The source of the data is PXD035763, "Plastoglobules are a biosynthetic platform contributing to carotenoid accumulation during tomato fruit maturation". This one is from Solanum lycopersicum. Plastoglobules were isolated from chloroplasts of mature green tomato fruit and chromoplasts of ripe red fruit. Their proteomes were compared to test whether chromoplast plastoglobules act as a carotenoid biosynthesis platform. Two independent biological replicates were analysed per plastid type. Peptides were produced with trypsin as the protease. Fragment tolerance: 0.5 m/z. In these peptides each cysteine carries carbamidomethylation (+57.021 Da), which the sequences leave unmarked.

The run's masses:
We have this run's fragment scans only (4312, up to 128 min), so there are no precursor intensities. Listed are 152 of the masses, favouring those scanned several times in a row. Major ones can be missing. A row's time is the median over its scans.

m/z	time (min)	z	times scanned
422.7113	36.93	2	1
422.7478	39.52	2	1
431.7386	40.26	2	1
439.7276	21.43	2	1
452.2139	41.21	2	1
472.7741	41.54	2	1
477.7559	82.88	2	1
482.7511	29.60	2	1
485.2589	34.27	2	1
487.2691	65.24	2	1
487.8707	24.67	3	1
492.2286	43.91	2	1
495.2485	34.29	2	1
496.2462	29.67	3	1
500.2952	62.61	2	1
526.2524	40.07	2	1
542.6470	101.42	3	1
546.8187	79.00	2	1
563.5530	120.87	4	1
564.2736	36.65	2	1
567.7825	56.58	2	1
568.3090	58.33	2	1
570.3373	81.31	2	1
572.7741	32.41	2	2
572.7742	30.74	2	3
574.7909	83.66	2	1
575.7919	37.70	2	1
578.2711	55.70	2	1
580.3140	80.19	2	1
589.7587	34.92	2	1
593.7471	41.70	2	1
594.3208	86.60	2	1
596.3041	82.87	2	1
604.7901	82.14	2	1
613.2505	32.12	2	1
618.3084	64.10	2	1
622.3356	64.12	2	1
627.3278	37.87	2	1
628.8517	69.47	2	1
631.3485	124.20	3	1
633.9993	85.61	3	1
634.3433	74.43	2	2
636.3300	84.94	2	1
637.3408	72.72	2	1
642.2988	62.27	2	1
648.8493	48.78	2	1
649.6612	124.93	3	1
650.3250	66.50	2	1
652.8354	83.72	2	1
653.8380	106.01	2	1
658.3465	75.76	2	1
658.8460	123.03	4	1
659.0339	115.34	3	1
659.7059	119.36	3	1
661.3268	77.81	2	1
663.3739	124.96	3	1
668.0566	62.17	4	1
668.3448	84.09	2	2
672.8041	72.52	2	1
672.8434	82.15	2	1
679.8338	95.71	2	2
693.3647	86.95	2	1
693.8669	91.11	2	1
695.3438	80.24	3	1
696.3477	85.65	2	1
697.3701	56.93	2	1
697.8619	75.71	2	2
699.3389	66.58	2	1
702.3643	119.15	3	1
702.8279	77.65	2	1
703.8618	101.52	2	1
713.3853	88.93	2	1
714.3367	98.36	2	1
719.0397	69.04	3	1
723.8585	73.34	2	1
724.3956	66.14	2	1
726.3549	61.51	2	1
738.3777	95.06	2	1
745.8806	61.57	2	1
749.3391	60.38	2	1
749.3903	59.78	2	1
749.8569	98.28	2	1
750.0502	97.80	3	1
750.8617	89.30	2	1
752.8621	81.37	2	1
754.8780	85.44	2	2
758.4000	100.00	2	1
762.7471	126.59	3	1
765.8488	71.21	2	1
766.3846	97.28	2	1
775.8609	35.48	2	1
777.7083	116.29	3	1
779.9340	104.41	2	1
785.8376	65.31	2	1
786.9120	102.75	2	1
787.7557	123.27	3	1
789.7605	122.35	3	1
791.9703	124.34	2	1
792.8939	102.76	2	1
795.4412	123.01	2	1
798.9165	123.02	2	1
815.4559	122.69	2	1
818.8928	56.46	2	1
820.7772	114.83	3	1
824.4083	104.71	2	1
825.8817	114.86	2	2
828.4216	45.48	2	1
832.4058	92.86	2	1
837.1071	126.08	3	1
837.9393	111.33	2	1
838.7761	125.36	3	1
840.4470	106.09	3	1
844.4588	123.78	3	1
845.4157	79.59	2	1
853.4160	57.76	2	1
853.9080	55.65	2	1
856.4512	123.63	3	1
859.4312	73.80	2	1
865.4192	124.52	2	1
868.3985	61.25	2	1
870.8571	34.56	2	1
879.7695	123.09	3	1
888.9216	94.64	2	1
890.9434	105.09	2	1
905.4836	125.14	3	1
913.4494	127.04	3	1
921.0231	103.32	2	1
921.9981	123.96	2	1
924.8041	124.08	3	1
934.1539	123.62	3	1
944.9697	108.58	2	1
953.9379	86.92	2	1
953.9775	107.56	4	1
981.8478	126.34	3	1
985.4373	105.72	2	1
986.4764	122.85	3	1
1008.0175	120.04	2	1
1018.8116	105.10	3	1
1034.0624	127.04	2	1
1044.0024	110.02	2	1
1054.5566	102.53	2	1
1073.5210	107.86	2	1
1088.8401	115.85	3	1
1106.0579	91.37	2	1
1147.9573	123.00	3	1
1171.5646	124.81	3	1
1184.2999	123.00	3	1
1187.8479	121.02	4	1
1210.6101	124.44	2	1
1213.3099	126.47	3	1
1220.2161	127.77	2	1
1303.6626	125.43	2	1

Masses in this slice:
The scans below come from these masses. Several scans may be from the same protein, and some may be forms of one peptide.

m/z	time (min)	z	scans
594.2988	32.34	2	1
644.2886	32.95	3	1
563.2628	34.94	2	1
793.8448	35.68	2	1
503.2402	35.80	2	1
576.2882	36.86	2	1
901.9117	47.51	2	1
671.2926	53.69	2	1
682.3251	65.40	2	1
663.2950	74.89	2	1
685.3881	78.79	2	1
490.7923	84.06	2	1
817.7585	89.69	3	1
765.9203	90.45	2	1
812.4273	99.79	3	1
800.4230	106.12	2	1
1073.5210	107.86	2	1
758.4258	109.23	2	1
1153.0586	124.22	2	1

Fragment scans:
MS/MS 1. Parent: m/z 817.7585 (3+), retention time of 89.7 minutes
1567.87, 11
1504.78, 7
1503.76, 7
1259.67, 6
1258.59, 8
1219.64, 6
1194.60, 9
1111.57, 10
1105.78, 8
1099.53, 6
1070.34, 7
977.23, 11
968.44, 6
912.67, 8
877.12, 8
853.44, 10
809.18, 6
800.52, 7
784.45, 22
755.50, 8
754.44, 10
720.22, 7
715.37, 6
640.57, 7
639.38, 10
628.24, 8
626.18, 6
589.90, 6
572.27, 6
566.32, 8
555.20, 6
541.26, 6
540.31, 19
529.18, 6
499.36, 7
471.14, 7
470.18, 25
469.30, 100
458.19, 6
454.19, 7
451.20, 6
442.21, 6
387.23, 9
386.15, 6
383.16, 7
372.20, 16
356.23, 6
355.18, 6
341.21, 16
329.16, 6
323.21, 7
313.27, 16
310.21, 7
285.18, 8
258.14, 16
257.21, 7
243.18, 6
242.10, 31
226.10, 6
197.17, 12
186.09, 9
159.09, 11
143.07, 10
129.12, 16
What each peak is: y4 at 469.30, b3 at 242.10, y4 M+1 at 470.18, y14^2 at 784.45, y5 at 540.31, y2-NH3 at 258.14, y3 at 372.20, b4 at 313.27, y1-H2O at 129.12, imm. W at 159.09, y14 at 1567.87, y18^2 at 977.23, b2 at 143.07, y6 at 639.38, y8 at 853.44, y7 at 754.44, y10 at 1111.57, y20^2 at 1105.78, y15^3 at 566.32, b6 at 628.24, y17^2 at 912.67, y16^2 at 877.12, y11 at 1258.59, a4 at 285.18, y2-H2O at 257.21, b5 at 499.36, y19^2 at 1070.34, y3-NH3 at 355.18, y4-H2O at 451.20, y11 M+1 at 1259.67, y5 M+1 at 541.26
Likeliest peptide: AAVAWEAGKPLVM[Oxidation]EEVDVAPPQK (confident)
Source protein: Alcohol dehydrogenase 2 (ADH2, P28032)

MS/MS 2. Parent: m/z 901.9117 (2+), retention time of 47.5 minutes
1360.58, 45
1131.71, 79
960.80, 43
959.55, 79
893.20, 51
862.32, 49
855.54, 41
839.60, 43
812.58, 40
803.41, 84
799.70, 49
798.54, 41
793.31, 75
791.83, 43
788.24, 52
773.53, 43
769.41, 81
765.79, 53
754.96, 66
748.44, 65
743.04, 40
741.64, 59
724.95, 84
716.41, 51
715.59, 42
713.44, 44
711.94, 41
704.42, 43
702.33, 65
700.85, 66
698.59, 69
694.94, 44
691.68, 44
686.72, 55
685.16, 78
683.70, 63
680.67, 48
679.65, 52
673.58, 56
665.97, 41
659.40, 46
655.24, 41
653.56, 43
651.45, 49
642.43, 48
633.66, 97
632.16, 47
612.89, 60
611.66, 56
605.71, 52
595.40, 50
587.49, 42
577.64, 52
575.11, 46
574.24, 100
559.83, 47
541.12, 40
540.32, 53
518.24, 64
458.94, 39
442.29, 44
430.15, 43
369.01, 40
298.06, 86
What each peak is: y5 at 574.24, b3-NH3 at 298.06, y7 at 803.41, y9 at 959.55, y6 at 702.33, prec-H2O^2 at 893.20, y5 M+1 at 575.11, y13 at 1360.58, b7-NH3 at 655.24
Likeliest peptide: QADAGDNGDGVTQNDVVK (probable)
Source protein: dolichyl-diphosphooligosaccharide--protein glycotransferase (LOC101256652, A0A3Q7J3H2)

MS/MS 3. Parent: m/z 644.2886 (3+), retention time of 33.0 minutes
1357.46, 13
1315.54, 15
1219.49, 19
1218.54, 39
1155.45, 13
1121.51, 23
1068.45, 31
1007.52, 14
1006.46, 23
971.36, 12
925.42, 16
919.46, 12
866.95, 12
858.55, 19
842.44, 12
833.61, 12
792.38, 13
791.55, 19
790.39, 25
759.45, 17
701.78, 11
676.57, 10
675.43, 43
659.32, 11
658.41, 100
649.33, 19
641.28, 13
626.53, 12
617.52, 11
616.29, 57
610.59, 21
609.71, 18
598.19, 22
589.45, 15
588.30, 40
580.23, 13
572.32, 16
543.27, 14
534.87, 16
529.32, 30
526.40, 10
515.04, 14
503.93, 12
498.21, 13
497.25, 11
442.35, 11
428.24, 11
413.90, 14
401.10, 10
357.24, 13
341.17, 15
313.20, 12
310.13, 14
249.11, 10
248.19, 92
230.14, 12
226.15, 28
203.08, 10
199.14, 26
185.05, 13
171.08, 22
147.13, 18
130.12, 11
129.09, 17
What each peak is: y12^2 at 658.41, y2 at 248.19, b6 at 616.29, y6 at 675.43, y5 at 588.30, y11 at 1218.54, b5 at 529.32, b2 at 199.14, y7 at 790.39, y9 at 1006.46, y10 at 1121.51, b6-H2O at 598.19, a2 at 171.08, y12-H2O^2 at 649.33, y11 M+1 at 1219.49, y1 at 147.13, y11^2 at 609.71, y1-H2O at 129.09, y14^2 at 759.45, b9 at 925.42, y12 at 1315.54, y5 M+1 at 589.45, y9 M+1 at 1007.52, b3-NH3 at 310.13, y8 at 919.46, b16^2 at 842.44, b16-H2O^2 at 833.61, y16^2 at 866.95, y2-H2O at 230.14, y9^2 at 503.93, y13^2 at 701.78, y6 M+1 at 676.57
Likeliest peptide: TPQSDSPPDSEDSPKDTK (confident)
Source protein: Temperature-induced lipocalin (TIL, Q38JD4)

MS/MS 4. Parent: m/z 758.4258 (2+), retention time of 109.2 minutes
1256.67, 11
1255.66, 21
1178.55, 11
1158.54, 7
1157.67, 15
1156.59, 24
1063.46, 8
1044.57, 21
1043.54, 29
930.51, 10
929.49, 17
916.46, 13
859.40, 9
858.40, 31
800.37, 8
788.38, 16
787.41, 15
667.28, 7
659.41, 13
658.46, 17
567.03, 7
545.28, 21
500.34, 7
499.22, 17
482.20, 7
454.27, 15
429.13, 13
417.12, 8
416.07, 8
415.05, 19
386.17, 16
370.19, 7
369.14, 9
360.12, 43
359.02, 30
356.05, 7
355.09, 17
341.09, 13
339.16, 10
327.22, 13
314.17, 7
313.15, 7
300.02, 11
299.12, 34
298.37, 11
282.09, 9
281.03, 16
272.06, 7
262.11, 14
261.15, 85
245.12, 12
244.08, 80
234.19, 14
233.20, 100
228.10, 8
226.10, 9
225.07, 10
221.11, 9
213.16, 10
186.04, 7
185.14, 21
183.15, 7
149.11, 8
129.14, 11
What each peak is: a2 at 233.20, b2 at 261.15, y2 at 244.08, b3 at 360.12, y8 at 858.40, y10 at 1043.54, y11 at 1156.59, y5 at 545.28, y10 M+1 at 1044.57, y12 at 1255.66, b6 or y6 at 658.46, y9 at 929.49, y7 at 787.41, b11 at 1157.67, y3-H2O at 341.09, y1-H2O at 129.14, y12 M+1 at 1256.67, y9 M+1 at 930.51, y8 M+1 at 859.40, b11 M+1 at 1158.54
Likeliest peptide: FIVLNAAELSVDPK (confident)
Source protein: Aminopeptidase (LOC101250430, A0A3Q7HMJ3)

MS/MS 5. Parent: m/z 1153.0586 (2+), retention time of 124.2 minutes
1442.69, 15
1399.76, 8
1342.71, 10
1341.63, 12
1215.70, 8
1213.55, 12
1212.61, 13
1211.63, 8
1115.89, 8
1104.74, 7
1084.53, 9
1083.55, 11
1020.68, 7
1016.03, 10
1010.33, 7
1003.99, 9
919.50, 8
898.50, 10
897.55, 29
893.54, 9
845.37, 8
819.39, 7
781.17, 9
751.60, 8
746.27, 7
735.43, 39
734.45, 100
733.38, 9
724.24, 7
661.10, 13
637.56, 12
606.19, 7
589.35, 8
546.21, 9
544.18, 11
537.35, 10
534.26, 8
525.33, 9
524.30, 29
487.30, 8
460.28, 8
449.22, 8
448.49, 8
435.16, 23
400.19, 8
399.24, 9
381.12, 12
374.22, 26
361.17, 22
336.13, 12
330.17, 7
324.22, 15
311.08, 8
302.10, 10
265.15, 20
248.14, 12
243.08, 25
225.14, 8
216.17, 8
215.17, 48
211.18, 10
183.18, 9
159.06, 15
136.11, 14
What each peak is: y6 at 734.45, a2 at 215.17, y6 M+1 at 735.43, y7 at 897.55, y4 at 524.30, b2 at 243.08, y3 at 361.17, b3-H2O at 324.22, y11 at 1442.69, imm. W at 159.06, imm. Y at 136.11, y9 at 1212.61, y9 M+1 at 1213.55, y2 at 248.14, y10 at 1341.63, b4-H2O at 381.12, y8 at 1083.55, b5-H2O at 544.18, y10 M+1 at 1342.71, y7 M+1 at 898.50, y4 M+1 at 525.33, y8 M+1 at 1084.53, b4 at 399.24, a5 at 534.26, b2-H2O at 225.14, b7-H2O at 845.37
Likeliest peptide: EIVGYDWTEEWYPLYLTK (confident)
Source protein: Rieske domain-containing protein (LOC101252762, A0A3Q7JDW3)

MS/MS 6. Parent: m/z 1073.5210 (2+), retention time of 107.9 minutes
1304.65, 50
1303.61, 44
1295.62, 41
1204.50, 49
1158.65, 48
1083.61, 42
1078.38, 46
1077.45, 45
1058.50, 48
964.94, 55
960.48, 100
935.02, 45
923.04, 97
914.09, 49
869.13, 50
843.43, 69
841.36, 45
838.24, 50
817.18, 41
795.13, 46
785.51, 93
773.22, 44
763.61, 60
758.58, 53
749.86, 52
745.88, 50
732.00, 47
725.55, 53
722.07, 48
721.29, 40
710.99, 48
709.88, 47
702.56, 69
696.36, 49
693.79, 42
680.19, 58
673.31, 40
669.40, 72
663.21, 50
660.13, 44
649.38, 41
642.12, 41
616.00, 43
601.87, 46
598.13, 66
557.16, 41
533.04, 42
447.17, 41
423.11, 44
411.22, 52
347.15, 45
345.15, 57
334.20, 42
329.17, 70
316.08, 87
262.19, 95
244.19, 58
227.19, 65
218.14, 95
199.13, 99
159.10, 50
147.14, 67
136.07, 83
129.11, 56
What each peak is: y15^2 at 960.48, a2 at 199.13, y2 at 218.14, imm. Y at 136.07, y6 at 843.43, y1 at 147.14, b2 at 227.19, y1-H2O at 129.11, imm. W at 159.10, b10 at 1204.50, y9 at 1158.65, y3 at 347.15, b11 at 1303.61, y10 at 1295.62
Likeliest peptide: ILYTSLCHTDVYFWEAK (confident)
Source protein: Alcohol dehydrogenase 2 (ADH2, P28032)

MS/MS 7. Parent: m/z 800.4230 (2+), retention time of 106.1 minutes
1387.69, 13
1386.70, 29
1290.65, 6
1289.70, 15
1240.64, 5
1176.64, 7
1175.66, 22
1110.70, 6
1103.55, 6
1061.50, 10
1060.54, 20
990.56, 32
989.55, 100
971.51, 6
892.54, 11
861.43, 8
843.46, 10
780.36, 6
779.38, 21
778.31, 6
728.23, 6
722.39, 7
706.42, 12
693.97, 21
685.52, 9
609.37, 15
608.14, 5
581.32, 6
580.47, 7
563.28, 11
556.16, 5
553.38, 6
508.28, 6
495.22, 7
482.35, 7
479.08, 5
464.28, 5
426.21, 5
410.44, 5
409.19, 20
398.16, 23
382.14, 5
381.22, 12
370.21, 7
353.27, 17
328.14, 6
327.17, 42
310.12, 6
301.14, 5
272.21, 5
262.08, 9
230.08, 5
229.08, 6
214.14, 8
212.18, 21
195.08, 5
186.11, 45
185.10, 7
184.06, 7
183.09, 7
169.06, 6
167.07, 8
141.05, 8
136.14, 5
What each peak is: y9 at 989.55, a2 at 186.11, y9 M+1 at 990.56, y13 at 1386.70, y11 at 1175.66, y13^2 at 693.97, y7 at 779.38, y3 at 409.19, y10 at 1060.54, y5 at 609.37, y12 at 1289.70, y13 M+1 at 1387.69, y7-H2O^2 at 381.22, y8 at 892.54, y10 M+1 at 1061.50, y2 at 262.08, b2 at 214.14, b9-NH3 at 861.43, y6 at 722.39, y9^2 at 495.22, y11 M+1 at 1176.64, y7 M+1 at 780.36, y4 at 508.28, y12 M+1 at 1290.65, y9-H2O at 971.51
Likeliest peptide: NVPNDAPLGLTVFDK (confident)
Source protein: Rieske domain-containing protein (LOC101252762, A0A3Q7JDW3)

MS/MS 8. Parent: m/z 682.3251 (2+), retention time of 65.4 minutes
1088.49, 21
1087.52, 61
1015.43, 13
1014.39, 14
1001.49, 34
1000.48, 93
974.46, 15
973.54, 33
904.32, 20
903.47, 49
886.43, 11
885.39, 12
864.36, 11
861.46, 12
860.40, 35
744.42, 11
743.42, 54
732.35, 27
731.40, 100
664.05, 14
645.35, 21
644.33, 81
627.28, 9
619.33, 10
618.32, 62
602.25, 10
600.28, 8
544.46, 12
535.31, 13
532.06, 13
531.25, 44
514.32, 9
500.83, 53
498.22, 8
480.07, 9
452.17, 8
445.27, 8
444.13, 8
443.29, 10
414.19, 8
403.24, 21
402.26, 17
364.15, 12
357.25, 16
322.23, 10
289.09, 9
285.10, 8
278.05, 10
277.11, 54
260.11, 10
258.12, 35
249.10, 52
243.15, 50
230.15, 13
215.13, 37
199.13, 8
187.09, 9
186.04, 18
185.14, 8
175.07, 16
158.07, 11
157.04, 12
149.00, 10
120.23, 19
What each peak is: y8 at 1000.48, y5 at 644.33, y9 at 1087.52, b2 at 277.11, y6 at 743.42, y8^2 at 500.83, a2 at 249.10, y7 at 903.47, y4 at 531.25, y8 M+1 at 1001.49, y9 M+1 at 1088.49, y3 at 403.24, y5 M+1 at 645.35, y7 M+1 at 904.32, y1 at 175.07, y4 M+1 at 532.06, y1-H2O at 157.04, b3 at 364.15, y9^2 at 544.46, y6 M+1 at 744.42, y2 at 289.09, y4-NH3 at 514.32, y5-NH3 at 627.28, y7^2 at 452.17
Likeliest peptide: FESPCVLQNNR (confident)
Source protein: Rieske domain-containing protein (LOC101252762, A0A3Q7JDW3)

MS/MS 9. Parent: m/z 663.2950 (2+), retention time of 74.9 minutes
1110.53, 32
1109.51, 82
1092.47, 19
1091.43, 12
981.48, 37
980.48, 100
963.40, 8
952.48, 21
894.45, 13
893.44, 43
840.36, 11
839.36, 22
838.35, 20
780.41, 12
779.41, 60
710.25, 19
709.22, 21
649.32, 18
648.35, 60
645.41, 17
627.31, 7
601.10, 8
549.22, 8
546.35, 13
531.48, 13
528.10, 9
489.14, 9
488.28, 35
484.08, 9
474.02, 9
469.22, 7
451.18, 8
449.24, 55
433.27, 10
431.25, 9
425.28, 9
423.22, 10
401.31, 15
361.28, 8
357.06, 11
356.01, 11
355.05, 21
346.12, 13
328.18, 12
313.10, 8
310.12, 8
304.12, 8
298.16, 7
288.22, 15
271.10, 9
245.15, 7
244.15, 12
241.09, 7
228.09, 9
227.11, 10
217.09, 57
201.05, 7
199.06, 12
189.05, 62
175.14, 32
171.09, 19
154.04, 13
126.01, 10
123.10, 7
What each peak is: y8 at 980.48, y9 at 1109.51, a2 at 189.05, y6 at 779.41, y5 at 648.35, b2 at 217.09, y7 at 893.44, y8 M+1 at 981.48, y4 at 488.28, y9 M+1 at 1110.53, y1 at 175.14, b7 at 838.35, y9-NH3 at 1092.47, y5 M+1 at 649.32, y2 at 288.22, y3 at 401.31, b3 at 346.12, y7 M+1 at 894.45, y6 M+1 at 780.41, b2-H2O at 199.06, b3-H2O at 328.18, b4 at 433.27, y4 M+1 at 489.14
Likeliest peptide: SEESNMCSLLR (confident)
Source protein: Alcohol dehydrogenase 2 (ADH2, P28032)

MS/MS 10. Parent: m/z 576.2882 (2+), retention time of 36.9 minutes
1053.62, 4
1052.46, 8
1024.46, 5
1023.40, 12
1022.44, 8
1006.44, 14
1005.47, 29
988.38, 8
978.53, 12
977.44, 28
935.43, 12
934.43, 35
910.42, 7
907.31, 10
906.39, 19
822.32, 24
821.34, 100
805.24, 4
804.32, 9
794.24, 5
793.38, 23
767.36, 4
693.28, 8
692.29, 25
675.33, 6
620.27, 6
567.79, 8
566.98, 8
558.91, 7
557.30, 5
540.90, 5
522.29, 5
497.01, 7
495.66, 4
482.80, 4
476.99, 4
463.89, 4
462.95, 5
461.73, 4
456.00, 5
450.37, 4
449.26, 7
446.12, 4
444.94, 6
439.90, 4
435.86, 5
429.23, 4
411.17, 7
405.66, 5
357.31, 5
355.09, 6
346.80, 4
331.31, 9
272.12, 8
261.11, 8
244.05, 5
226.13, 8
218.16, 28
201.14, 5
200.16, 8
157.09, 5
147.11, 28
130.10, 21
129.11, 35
What each peak is: y1-H2O at 129.11, b10 at 934.43, b11 at 1005.47, y1 at 147.11, a11 at 977.44, y2 at 218.16, a10 at 906.39, y11 at 1023.40, b10 M+1 at 935.43, b11-NH3 at 988.38, y2-H2O at 200.16, y7 at 620.27, y11 M+1 at 1024.46, y5-NH3 at 429.23, y10^2 at 461.73
Likeliest peptide: KTSQSSSNGGAK (probable) or RSSIFDDPSK (unlikely)

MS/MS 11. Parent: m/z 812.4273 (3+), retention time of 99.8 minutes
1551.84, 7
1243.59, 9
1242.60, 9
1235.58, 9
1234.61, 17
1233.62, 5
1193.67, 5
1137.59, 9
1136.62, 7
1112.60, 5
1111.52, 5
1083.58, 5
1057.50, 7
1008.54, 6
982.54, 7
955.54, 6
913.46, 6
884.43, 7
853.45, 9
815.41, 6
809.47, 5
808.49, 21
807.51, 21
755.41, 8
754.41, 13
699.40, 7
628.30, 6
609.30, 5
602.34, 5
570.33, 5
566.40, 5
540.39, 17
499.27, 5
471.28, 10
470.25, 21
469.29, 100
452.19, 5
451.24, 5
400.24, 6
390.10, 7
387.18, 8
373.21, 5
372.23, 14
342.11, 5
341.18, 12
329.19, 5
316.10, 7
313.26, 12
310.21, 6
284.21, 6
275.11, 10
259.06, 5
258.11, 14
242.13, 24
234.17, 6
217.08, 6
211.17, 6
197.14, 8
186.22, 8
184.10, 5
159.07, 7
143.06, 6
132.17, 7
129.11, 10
Against scan 1, this peptide measures about 15.99 Da lighter. Recurring here: that scan's b5, b6, y3, y4, y5, y7, y8 and y10. Moved by the same mass: scan 1's y11 to 1242.60, y14 to 1551.84.
What each peak is: y4 at 469.29, b3 at 242.13, y4 M+1 at 470.25, y5 at 540.39, y2-NH3 at 258.11, y3 at 372.23, y7 at 754.41, b4 at 313.26, y1-H2O at 129.11, y2 at 275.11, y8 at 853.45, y11 at 1242.60, y11 M+1 at 1243.59, y7 M+1 at 755.41, b7 at 699.40, y14 at 1551.84, y9 at 982.54, imm. W at 159.07, b9 at 884.43, b6 at 628.30, b2 at 143.06, b12 at 1193.67, y4-NH3 at 452.19, y10 at 1111.52, y4-H2O at 451.24, y3 M+1 at 373.21, b5 at 499.27
Likeliest peptide: AAVAWEAGKPLVMEEVDVAPPQK (confident)
Source protein: Alcohol dehydrogenase 2 (ADH2, P28032)

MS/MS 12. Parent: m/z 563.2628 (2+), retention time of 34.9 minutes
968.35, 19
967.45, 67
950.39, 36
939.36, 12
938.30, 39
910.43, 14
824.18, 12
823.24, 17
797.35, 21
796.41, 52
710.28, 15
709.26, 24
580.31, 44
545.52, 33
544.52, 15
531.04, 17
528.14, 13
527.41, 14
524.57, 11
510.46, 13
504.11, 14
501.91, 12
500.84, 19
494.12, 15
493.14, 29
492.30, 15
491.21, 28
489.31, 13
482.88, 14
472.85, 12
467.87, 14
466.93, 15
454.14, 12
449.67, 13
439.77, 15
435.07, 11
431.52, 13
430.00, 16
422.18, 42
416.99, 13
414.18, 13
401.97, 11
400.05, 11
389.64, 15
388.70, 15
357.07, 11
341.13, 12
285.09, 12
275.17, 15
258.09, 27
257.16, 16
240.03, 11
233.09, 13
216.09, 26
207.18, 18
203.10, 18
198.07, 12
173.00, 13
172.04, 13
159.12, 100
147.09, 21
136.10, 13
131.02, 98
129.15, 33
What each peak is: b2 at 159.12, a2 at 131.02, y9 at 967.45, y7 at 796.41, y5 at 580.31, y3 at 422.18, y9-NH3 at 950.39, y1-H2O at 129.15, y4 at 493.14, y2-NH3 at 258.09, b3 at 216.09, y6 at 709.26, y1 at 147.09, y7 M+1 at 797.35, y9 M+1 at 968.35, y2-H2O at 257.16, y2 at 275.17, y8 at 910.43, b6-H2O at 528.14, b3-H2O at 198.07
Likeliest peptide: SAGNSESAFQK (confident)
Source protein: RRM domain-containing protein (LOC101261352, A0A3Q7HTQ6)

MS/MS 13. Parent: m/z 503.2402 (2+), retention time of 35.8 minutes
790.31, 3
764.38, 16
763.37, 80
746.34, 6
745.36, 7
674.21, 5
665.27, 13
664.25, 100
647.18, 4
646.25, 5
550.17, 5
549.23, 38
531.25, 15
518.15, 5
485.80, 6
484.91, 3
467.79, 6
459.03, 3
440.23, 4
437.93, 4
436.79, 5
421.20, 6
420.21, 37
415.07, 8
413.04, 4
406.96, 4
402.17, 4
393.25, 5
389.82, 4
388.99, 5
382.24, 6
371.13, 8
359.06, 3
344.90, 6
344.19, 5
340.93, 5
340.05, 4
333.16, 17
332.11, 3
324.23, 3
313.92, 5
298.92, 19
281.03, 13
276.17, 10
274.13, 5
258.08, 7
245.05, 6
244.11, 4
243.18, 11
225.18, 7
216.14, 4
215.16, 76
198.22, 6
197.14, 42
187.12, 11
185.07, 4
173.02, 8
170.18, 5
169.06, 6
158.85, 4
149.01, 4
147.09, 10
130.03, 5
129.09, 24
What each peak is: y6 at 664.25, y7 at 763.37, a2 at 215.16, y5 at 549.23, y4 at 420.21, y1-H2O at 129.09, y3 at 333.16, y7 M+1 at 764.38, y5-H2O at 531.25, y6 M+1 at 665.27, b2 at 243.18, y2 at 276.17, y1 at 147.09, b2-H2O at 225.18, y7-H2O at 745.36, y4 M+1 at 421.20, y5 M+1 at 550.17, y6-H2O at 646.25, y4-H2O at 402.17, b3-H2O at 324.23
Likeliest peptide: EIVDESGEK (confident)
Source protein: Rieske domain-containing protein (LOC101252762, A0A3Q7JDW3)

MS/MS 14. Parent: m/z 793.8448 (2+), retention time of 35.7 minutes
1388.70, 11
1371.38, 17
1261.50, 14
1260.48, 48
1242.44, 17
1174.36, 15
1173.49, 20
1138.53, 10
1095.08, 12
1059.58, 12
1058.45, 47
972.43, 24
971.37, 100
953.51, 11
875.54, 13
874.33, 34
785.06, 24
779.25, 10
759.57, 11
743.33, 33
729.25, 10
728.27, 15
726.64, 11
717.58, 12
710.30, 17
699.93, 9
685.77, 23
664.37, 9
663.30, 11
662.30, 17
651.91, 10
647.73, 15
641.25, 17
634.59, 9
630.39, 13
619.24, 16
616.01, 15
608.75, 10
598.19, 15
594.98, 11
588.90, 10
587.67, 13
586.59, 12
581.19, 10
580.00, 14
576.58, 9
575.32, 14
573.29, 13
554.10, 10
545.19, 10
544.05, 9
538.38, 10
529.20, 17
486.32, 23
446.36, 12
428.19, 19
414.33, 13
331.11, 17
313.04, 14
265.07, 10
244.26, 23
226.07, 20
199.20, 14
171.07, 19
Against scan 3, this peptide measures about 344.17 Da lighter. Shared peaks include scan 3's b2 and b5. Moved by the same mass: that scan's y5 to 244.26 (y2 here), y6 to 331.11 (y3 here), y8 to 575.32 (y5 here), y9 to 662.30 (y6 here), y11 to 874.33 (y8 here).
What each peak is: y9 at 971.37, y12 at 1260.48, y10 at 1058.45, y8 at 874.33, y14^2 at 743.33, prec-H2O^2 at 785.06, y9 M+1 at 972.43, y9^2 at 486.32, y2 at 244.26, y11 at 1173.49, y2-H2O at 226.07, y4-H2O at 428.19, a2 at 171.07, y6 at 662.30, y3 at 331.11, y12-H2O at 1242.44, b5 at 529.20, y11 M+1 at 1174.36, b6-H2O at 598.19, y12 M+1 at 1261.50, y5 at 575.32, b2 at 199.20, y10 M+1 at 1059.58, y13 at 1388.70
Likeliest peptide: TPQSDSPPDSEDSPK (confident)
Source protein: Temperature-induced lipocalin (TIL, Q38JD4)

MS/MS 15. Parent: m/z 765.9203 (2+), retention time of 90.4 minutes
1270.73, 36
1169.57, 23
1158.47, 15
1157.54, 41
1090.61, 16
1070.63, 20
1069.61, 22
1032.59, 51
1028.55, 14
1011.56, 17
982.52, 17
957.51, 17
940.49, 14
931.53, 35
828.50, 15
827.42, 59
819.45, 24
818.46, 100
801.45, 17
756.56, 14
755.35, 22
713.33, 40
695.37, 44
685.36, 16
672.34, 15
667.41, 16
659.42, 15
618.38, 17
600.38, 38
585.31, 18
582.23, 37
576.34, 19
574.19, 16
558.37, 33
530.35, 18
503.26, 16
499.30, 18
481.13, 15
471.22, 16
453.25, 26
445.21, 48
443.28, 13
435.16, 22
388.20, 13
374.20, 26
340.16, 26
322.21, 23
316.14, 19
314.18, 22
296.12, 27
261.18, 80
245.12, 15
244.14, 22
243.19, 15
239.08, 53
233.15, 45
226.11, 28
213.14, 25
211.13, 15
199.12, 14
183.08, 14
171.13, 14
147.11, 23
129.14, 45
What each peak is: y7 at 818.46, y2 or b2 at 261.18, y9 at 1032.59, a2 at 233.15, y1-H2O at 129.14, b6-H2O at 695.37, b10 at 1157.54, b6 at 713.33, b5 at 600.38, b5-H2O at 582.23, y11 at 1270.73, y8 at 931.53, y3 at 374.20, y7 M+1 at 819.45, y1 at 147.11, y10 at 1169.57, y2-NH3 or b2-NH3 at 244.14, y10^2 at 585.31, b4 at 499.30, y7-NH3 at 801.45, b8 at 957.51, a4 at 471.22, y5 at 574.19, y4 at 503.26, b10 M+1 at 1158.47, b2-H2O or y2-H2O at 243.19, b9 at 1028.55
Likeliest peptide: FITHTLPFAEINK (confident)
Source protein: Alcohol dehydrogenase 2 (ADH2, P28032)

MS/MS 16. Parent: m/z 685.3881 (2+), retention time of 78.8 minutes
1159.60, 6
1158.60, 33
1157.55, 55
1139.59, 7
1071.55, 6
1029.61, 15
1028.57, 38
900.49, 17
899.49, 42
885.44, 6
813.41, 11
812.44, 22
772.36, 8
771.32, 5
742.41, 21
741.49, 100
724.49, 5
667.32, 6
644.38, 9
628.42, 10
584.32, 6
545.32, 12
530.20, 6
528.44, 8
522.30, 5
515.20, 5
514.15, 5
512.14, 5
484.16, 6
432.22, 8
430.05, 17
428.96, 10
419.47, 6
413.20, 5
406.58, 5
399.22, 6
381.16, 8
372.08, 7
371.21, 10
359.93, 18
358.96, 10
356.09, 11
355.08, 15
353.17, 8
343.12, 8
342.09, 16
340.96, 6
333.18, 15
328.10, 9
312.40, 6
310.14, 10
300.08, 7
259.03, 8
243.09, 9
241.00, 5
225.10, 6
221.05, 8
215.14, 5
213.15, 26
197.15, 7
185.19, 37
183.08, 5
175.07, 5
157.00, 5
What each peak is: y7 at 741.49, y11 at 1157.55, y9 at 899.49, y10 at 1028.57, a2 at 185.19, y11 M+1 at 1158.60, b2 at 213.15, y8 at 812.44, y7 M+1 at 742.41, y9 M+1 at 900.49, b3 at 342.09, y10 M+1 at 1029.61, y3 at 333.18, y5 at 545.32, y8 M+1 at 813.41, y7^2 at 371.21, y6 at 644.38, y4 at 432.22, y11-H2O at 1139.59, a5 at 530.20, y7-NH3 at 724.49, y1 at 175.07, y1-H2O at 157.00
Likeliest peptide: VLEESAPVLVSAR (confident)
Source protein: UBX domain-containing protein (LOC101268209, A0A3Q7HV82)

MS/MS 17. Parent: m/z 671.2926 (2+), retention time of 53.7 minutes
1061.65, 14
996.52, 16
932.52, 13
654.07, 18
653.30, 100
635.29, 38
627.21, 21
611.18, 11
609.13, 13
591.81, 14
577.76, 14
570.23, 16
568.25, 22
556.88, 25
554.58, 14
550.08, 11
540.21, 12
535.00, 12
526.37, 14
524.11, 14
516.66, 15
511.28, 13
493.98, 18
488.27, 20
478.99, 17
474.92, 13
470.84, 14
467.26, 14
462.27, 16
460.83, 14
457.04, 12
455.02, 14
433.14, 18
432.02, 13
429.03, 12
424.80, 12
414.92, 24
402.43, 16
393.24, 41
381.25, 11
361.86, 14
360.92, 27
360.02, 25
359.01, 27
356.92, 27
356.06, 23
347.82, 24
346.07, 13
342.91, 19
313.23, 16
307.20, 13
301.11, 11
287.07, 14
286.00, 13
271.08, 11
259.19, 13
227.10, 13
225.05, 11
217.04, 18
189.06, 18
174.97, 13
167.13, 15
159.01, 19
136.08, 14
Relative to scan 9, the neutral mass is about 16.00 Da heavier. Recurring here: that scan's b2, b3, b4, y1 and y4. Moved by the same mass: that scan's y8 to 996.52.
What each peak is: y4 at 488.27, b4 at 433.14, b2 at 217.04, a2 at 189.06, y8 at 996.52, y1 at 174.97, b3 at 346.07
Likeliest peptide: SEESNM[Oxidation]CSLLR (probable)
Source protein: Alcohol dehydrogenase 2 (ADH2, P28032)

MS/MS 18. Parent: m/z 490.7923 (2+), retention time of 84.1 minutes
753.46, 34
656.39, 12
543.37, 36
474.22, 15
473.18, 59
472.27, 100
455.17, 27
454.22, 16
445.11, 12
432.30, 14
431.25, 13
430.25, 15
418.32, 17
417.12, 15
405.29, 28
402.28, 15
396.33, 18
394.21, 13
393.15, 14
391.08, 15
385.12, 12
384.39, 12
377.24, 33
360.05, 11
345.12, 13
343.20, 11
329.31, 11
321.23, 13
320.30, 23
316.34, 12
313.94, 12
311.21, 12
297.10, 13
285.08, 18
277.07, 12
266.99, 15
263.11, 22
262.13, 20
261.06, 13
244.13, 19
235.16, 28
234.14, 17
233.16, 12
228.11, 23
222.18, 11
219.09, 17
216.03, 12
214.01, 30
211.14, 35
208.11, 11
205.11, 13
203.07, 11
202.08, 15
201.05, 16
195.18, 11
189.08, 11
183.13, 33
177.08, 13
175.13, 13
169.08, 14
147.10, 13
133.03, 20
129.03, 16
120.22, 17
What each peak is: y4 at 472.27, y5 at 543.37, b2-NH3 at 211.14, y7 at 753.46, y7^2 at 377.24, b2 at 228.11, y2 at 262.13, y2-H2O at 244.13, y4-H2O at 454.22, y1 at 147.10, a3 at 297.10, y6 at 656.39
Likeliest peptide: INPLAPLDK (confident)
Source protein: Alcohol dehydrogenase 2 (ADH2, P28032)

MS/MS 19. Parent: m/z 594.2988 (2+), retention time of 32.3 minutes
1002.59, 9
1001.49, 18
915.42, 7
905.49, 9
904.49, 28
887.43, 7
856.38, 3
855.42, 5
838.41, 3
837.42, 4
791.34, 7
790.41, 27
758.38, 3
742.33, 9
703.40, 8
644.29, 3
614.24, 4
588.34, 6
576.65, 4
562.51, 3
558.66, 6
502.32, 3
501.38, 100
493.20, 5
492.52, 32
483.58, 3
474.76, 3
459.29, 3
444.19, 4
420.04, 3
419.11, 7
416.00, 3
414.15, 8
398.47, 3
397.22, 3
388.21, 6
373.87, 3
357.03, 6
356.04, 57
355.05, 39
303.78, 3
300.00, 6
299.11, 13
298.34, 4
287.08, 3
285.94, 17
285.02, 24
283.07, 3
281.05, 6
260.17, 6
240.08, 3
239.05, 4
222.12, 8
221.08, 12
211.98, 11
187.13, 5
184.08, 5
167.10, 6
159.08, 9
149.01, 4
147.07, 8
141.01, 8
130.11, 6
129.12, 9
What each peak is: y9^2 at 501.38, y9-H2O^2 at 492.52, y8 at 904.49, y7 at 790.41, y9 at 1001.49, a2 at 159.08, y1-H2O at 129.12, y9 M+1 at 1002.59, y8 M+1 at 905.49, y6 at 703.40, y1 at 147.07, y8-NH3 at 887.43, y7 M+1 at 791.34, y2 at 260.17, y3 at 388.21, y5 at 588.34, b2 at 187.13, y4 at 459.29
Likeliest peptide: ADPNSDEAKLK (confident)
Source protein: Temperature-induced lipocalin (TIL, Q38JD4)

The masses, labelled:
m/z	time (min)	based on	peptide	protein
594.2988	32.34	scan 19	ADPNSDEAKLK	TIL
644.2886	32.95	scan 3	TPQSDSPPDSEDSPKDTK	TIL
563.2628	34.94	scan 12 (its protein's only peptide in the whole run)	SAGNSESAFQK	RRM domain-containing protein (A0A3Q7HTQ6) (rests on one peptide)
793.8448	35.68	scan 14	TPQSDSPPDSEDSPK	TIL
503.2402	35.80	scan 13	EIVDESGEK	Rieske domain-containing protein (A0A3Q7JDW3)
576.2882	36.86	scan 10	KTSQSSSNGGAK	-
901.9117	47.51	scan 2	QADAGDNGDGVTQNDVVK	dolichyl-diphosphooligosaccharide--protein glycotransferase (A0A3Q7J3H2)
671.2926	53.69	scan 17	SEESNM[Oxidation]CSLLR	ADH2
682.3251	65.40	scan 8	FESPCVLQNNR	Rieske domain-containing protein (A0A3Q7JDW3)
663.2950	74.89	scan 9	SEESNMCSLLR	ADH2
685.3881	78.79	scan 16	VLEESAPVLVSAR	UBX domain-containing protein (A0A3Q7HV82)
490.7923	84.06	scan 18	INPLAPLDK	ADH2
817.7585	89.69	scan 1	AAVAWEAGKPLVM[Oxidation]EEVDVAPPQK	ADH2
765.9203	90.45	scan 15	FITHTLPFAEINK	ADH2
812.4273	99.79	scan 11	AAVAWEAGKPLVMEEVDVAPPQK	ADH2
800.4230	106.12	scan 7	NVPNDAPLGLTVFDK	Rieske domain-containing protein (A0A3Q7JDW3)
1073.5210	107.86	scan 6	ILYTSLCHTDVYFWEAK	ADH2
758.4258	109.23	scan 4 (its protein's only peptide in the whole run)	FIVLNAAELSVDPK	Aminopeptidase (A0A3Q7HMJ3) (rests on one peptide)
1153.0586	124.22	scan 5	EIVGYDWTEEWYPLYLTK	Rieske domain-containing protein (A0A3Q7JDW3)

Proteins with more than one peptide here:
- Scans 1, 6, 9, 11, 15, 17 and 18: 5 peptides of Alcohol dehydrogenase 2 (ADH2, P28032). These scans cover residues 13-35, 42-58, 108-118, 164-172 and 349-361 of its 380 residues.
- Scans 3, 14 and 19: 3 peptides of Temperature-induced lipocalin (TIL, Q38JD4). These scans cover residues 73-83 and 157-174 of its 185 residues.
- Scans 5, 7, 8 and 13: 4 peptides of Rieske domain-containing protein (LOC101252762, A0A3Q7JDW3). These scans cover residues 95-127 and 313-332 of its 560 residues.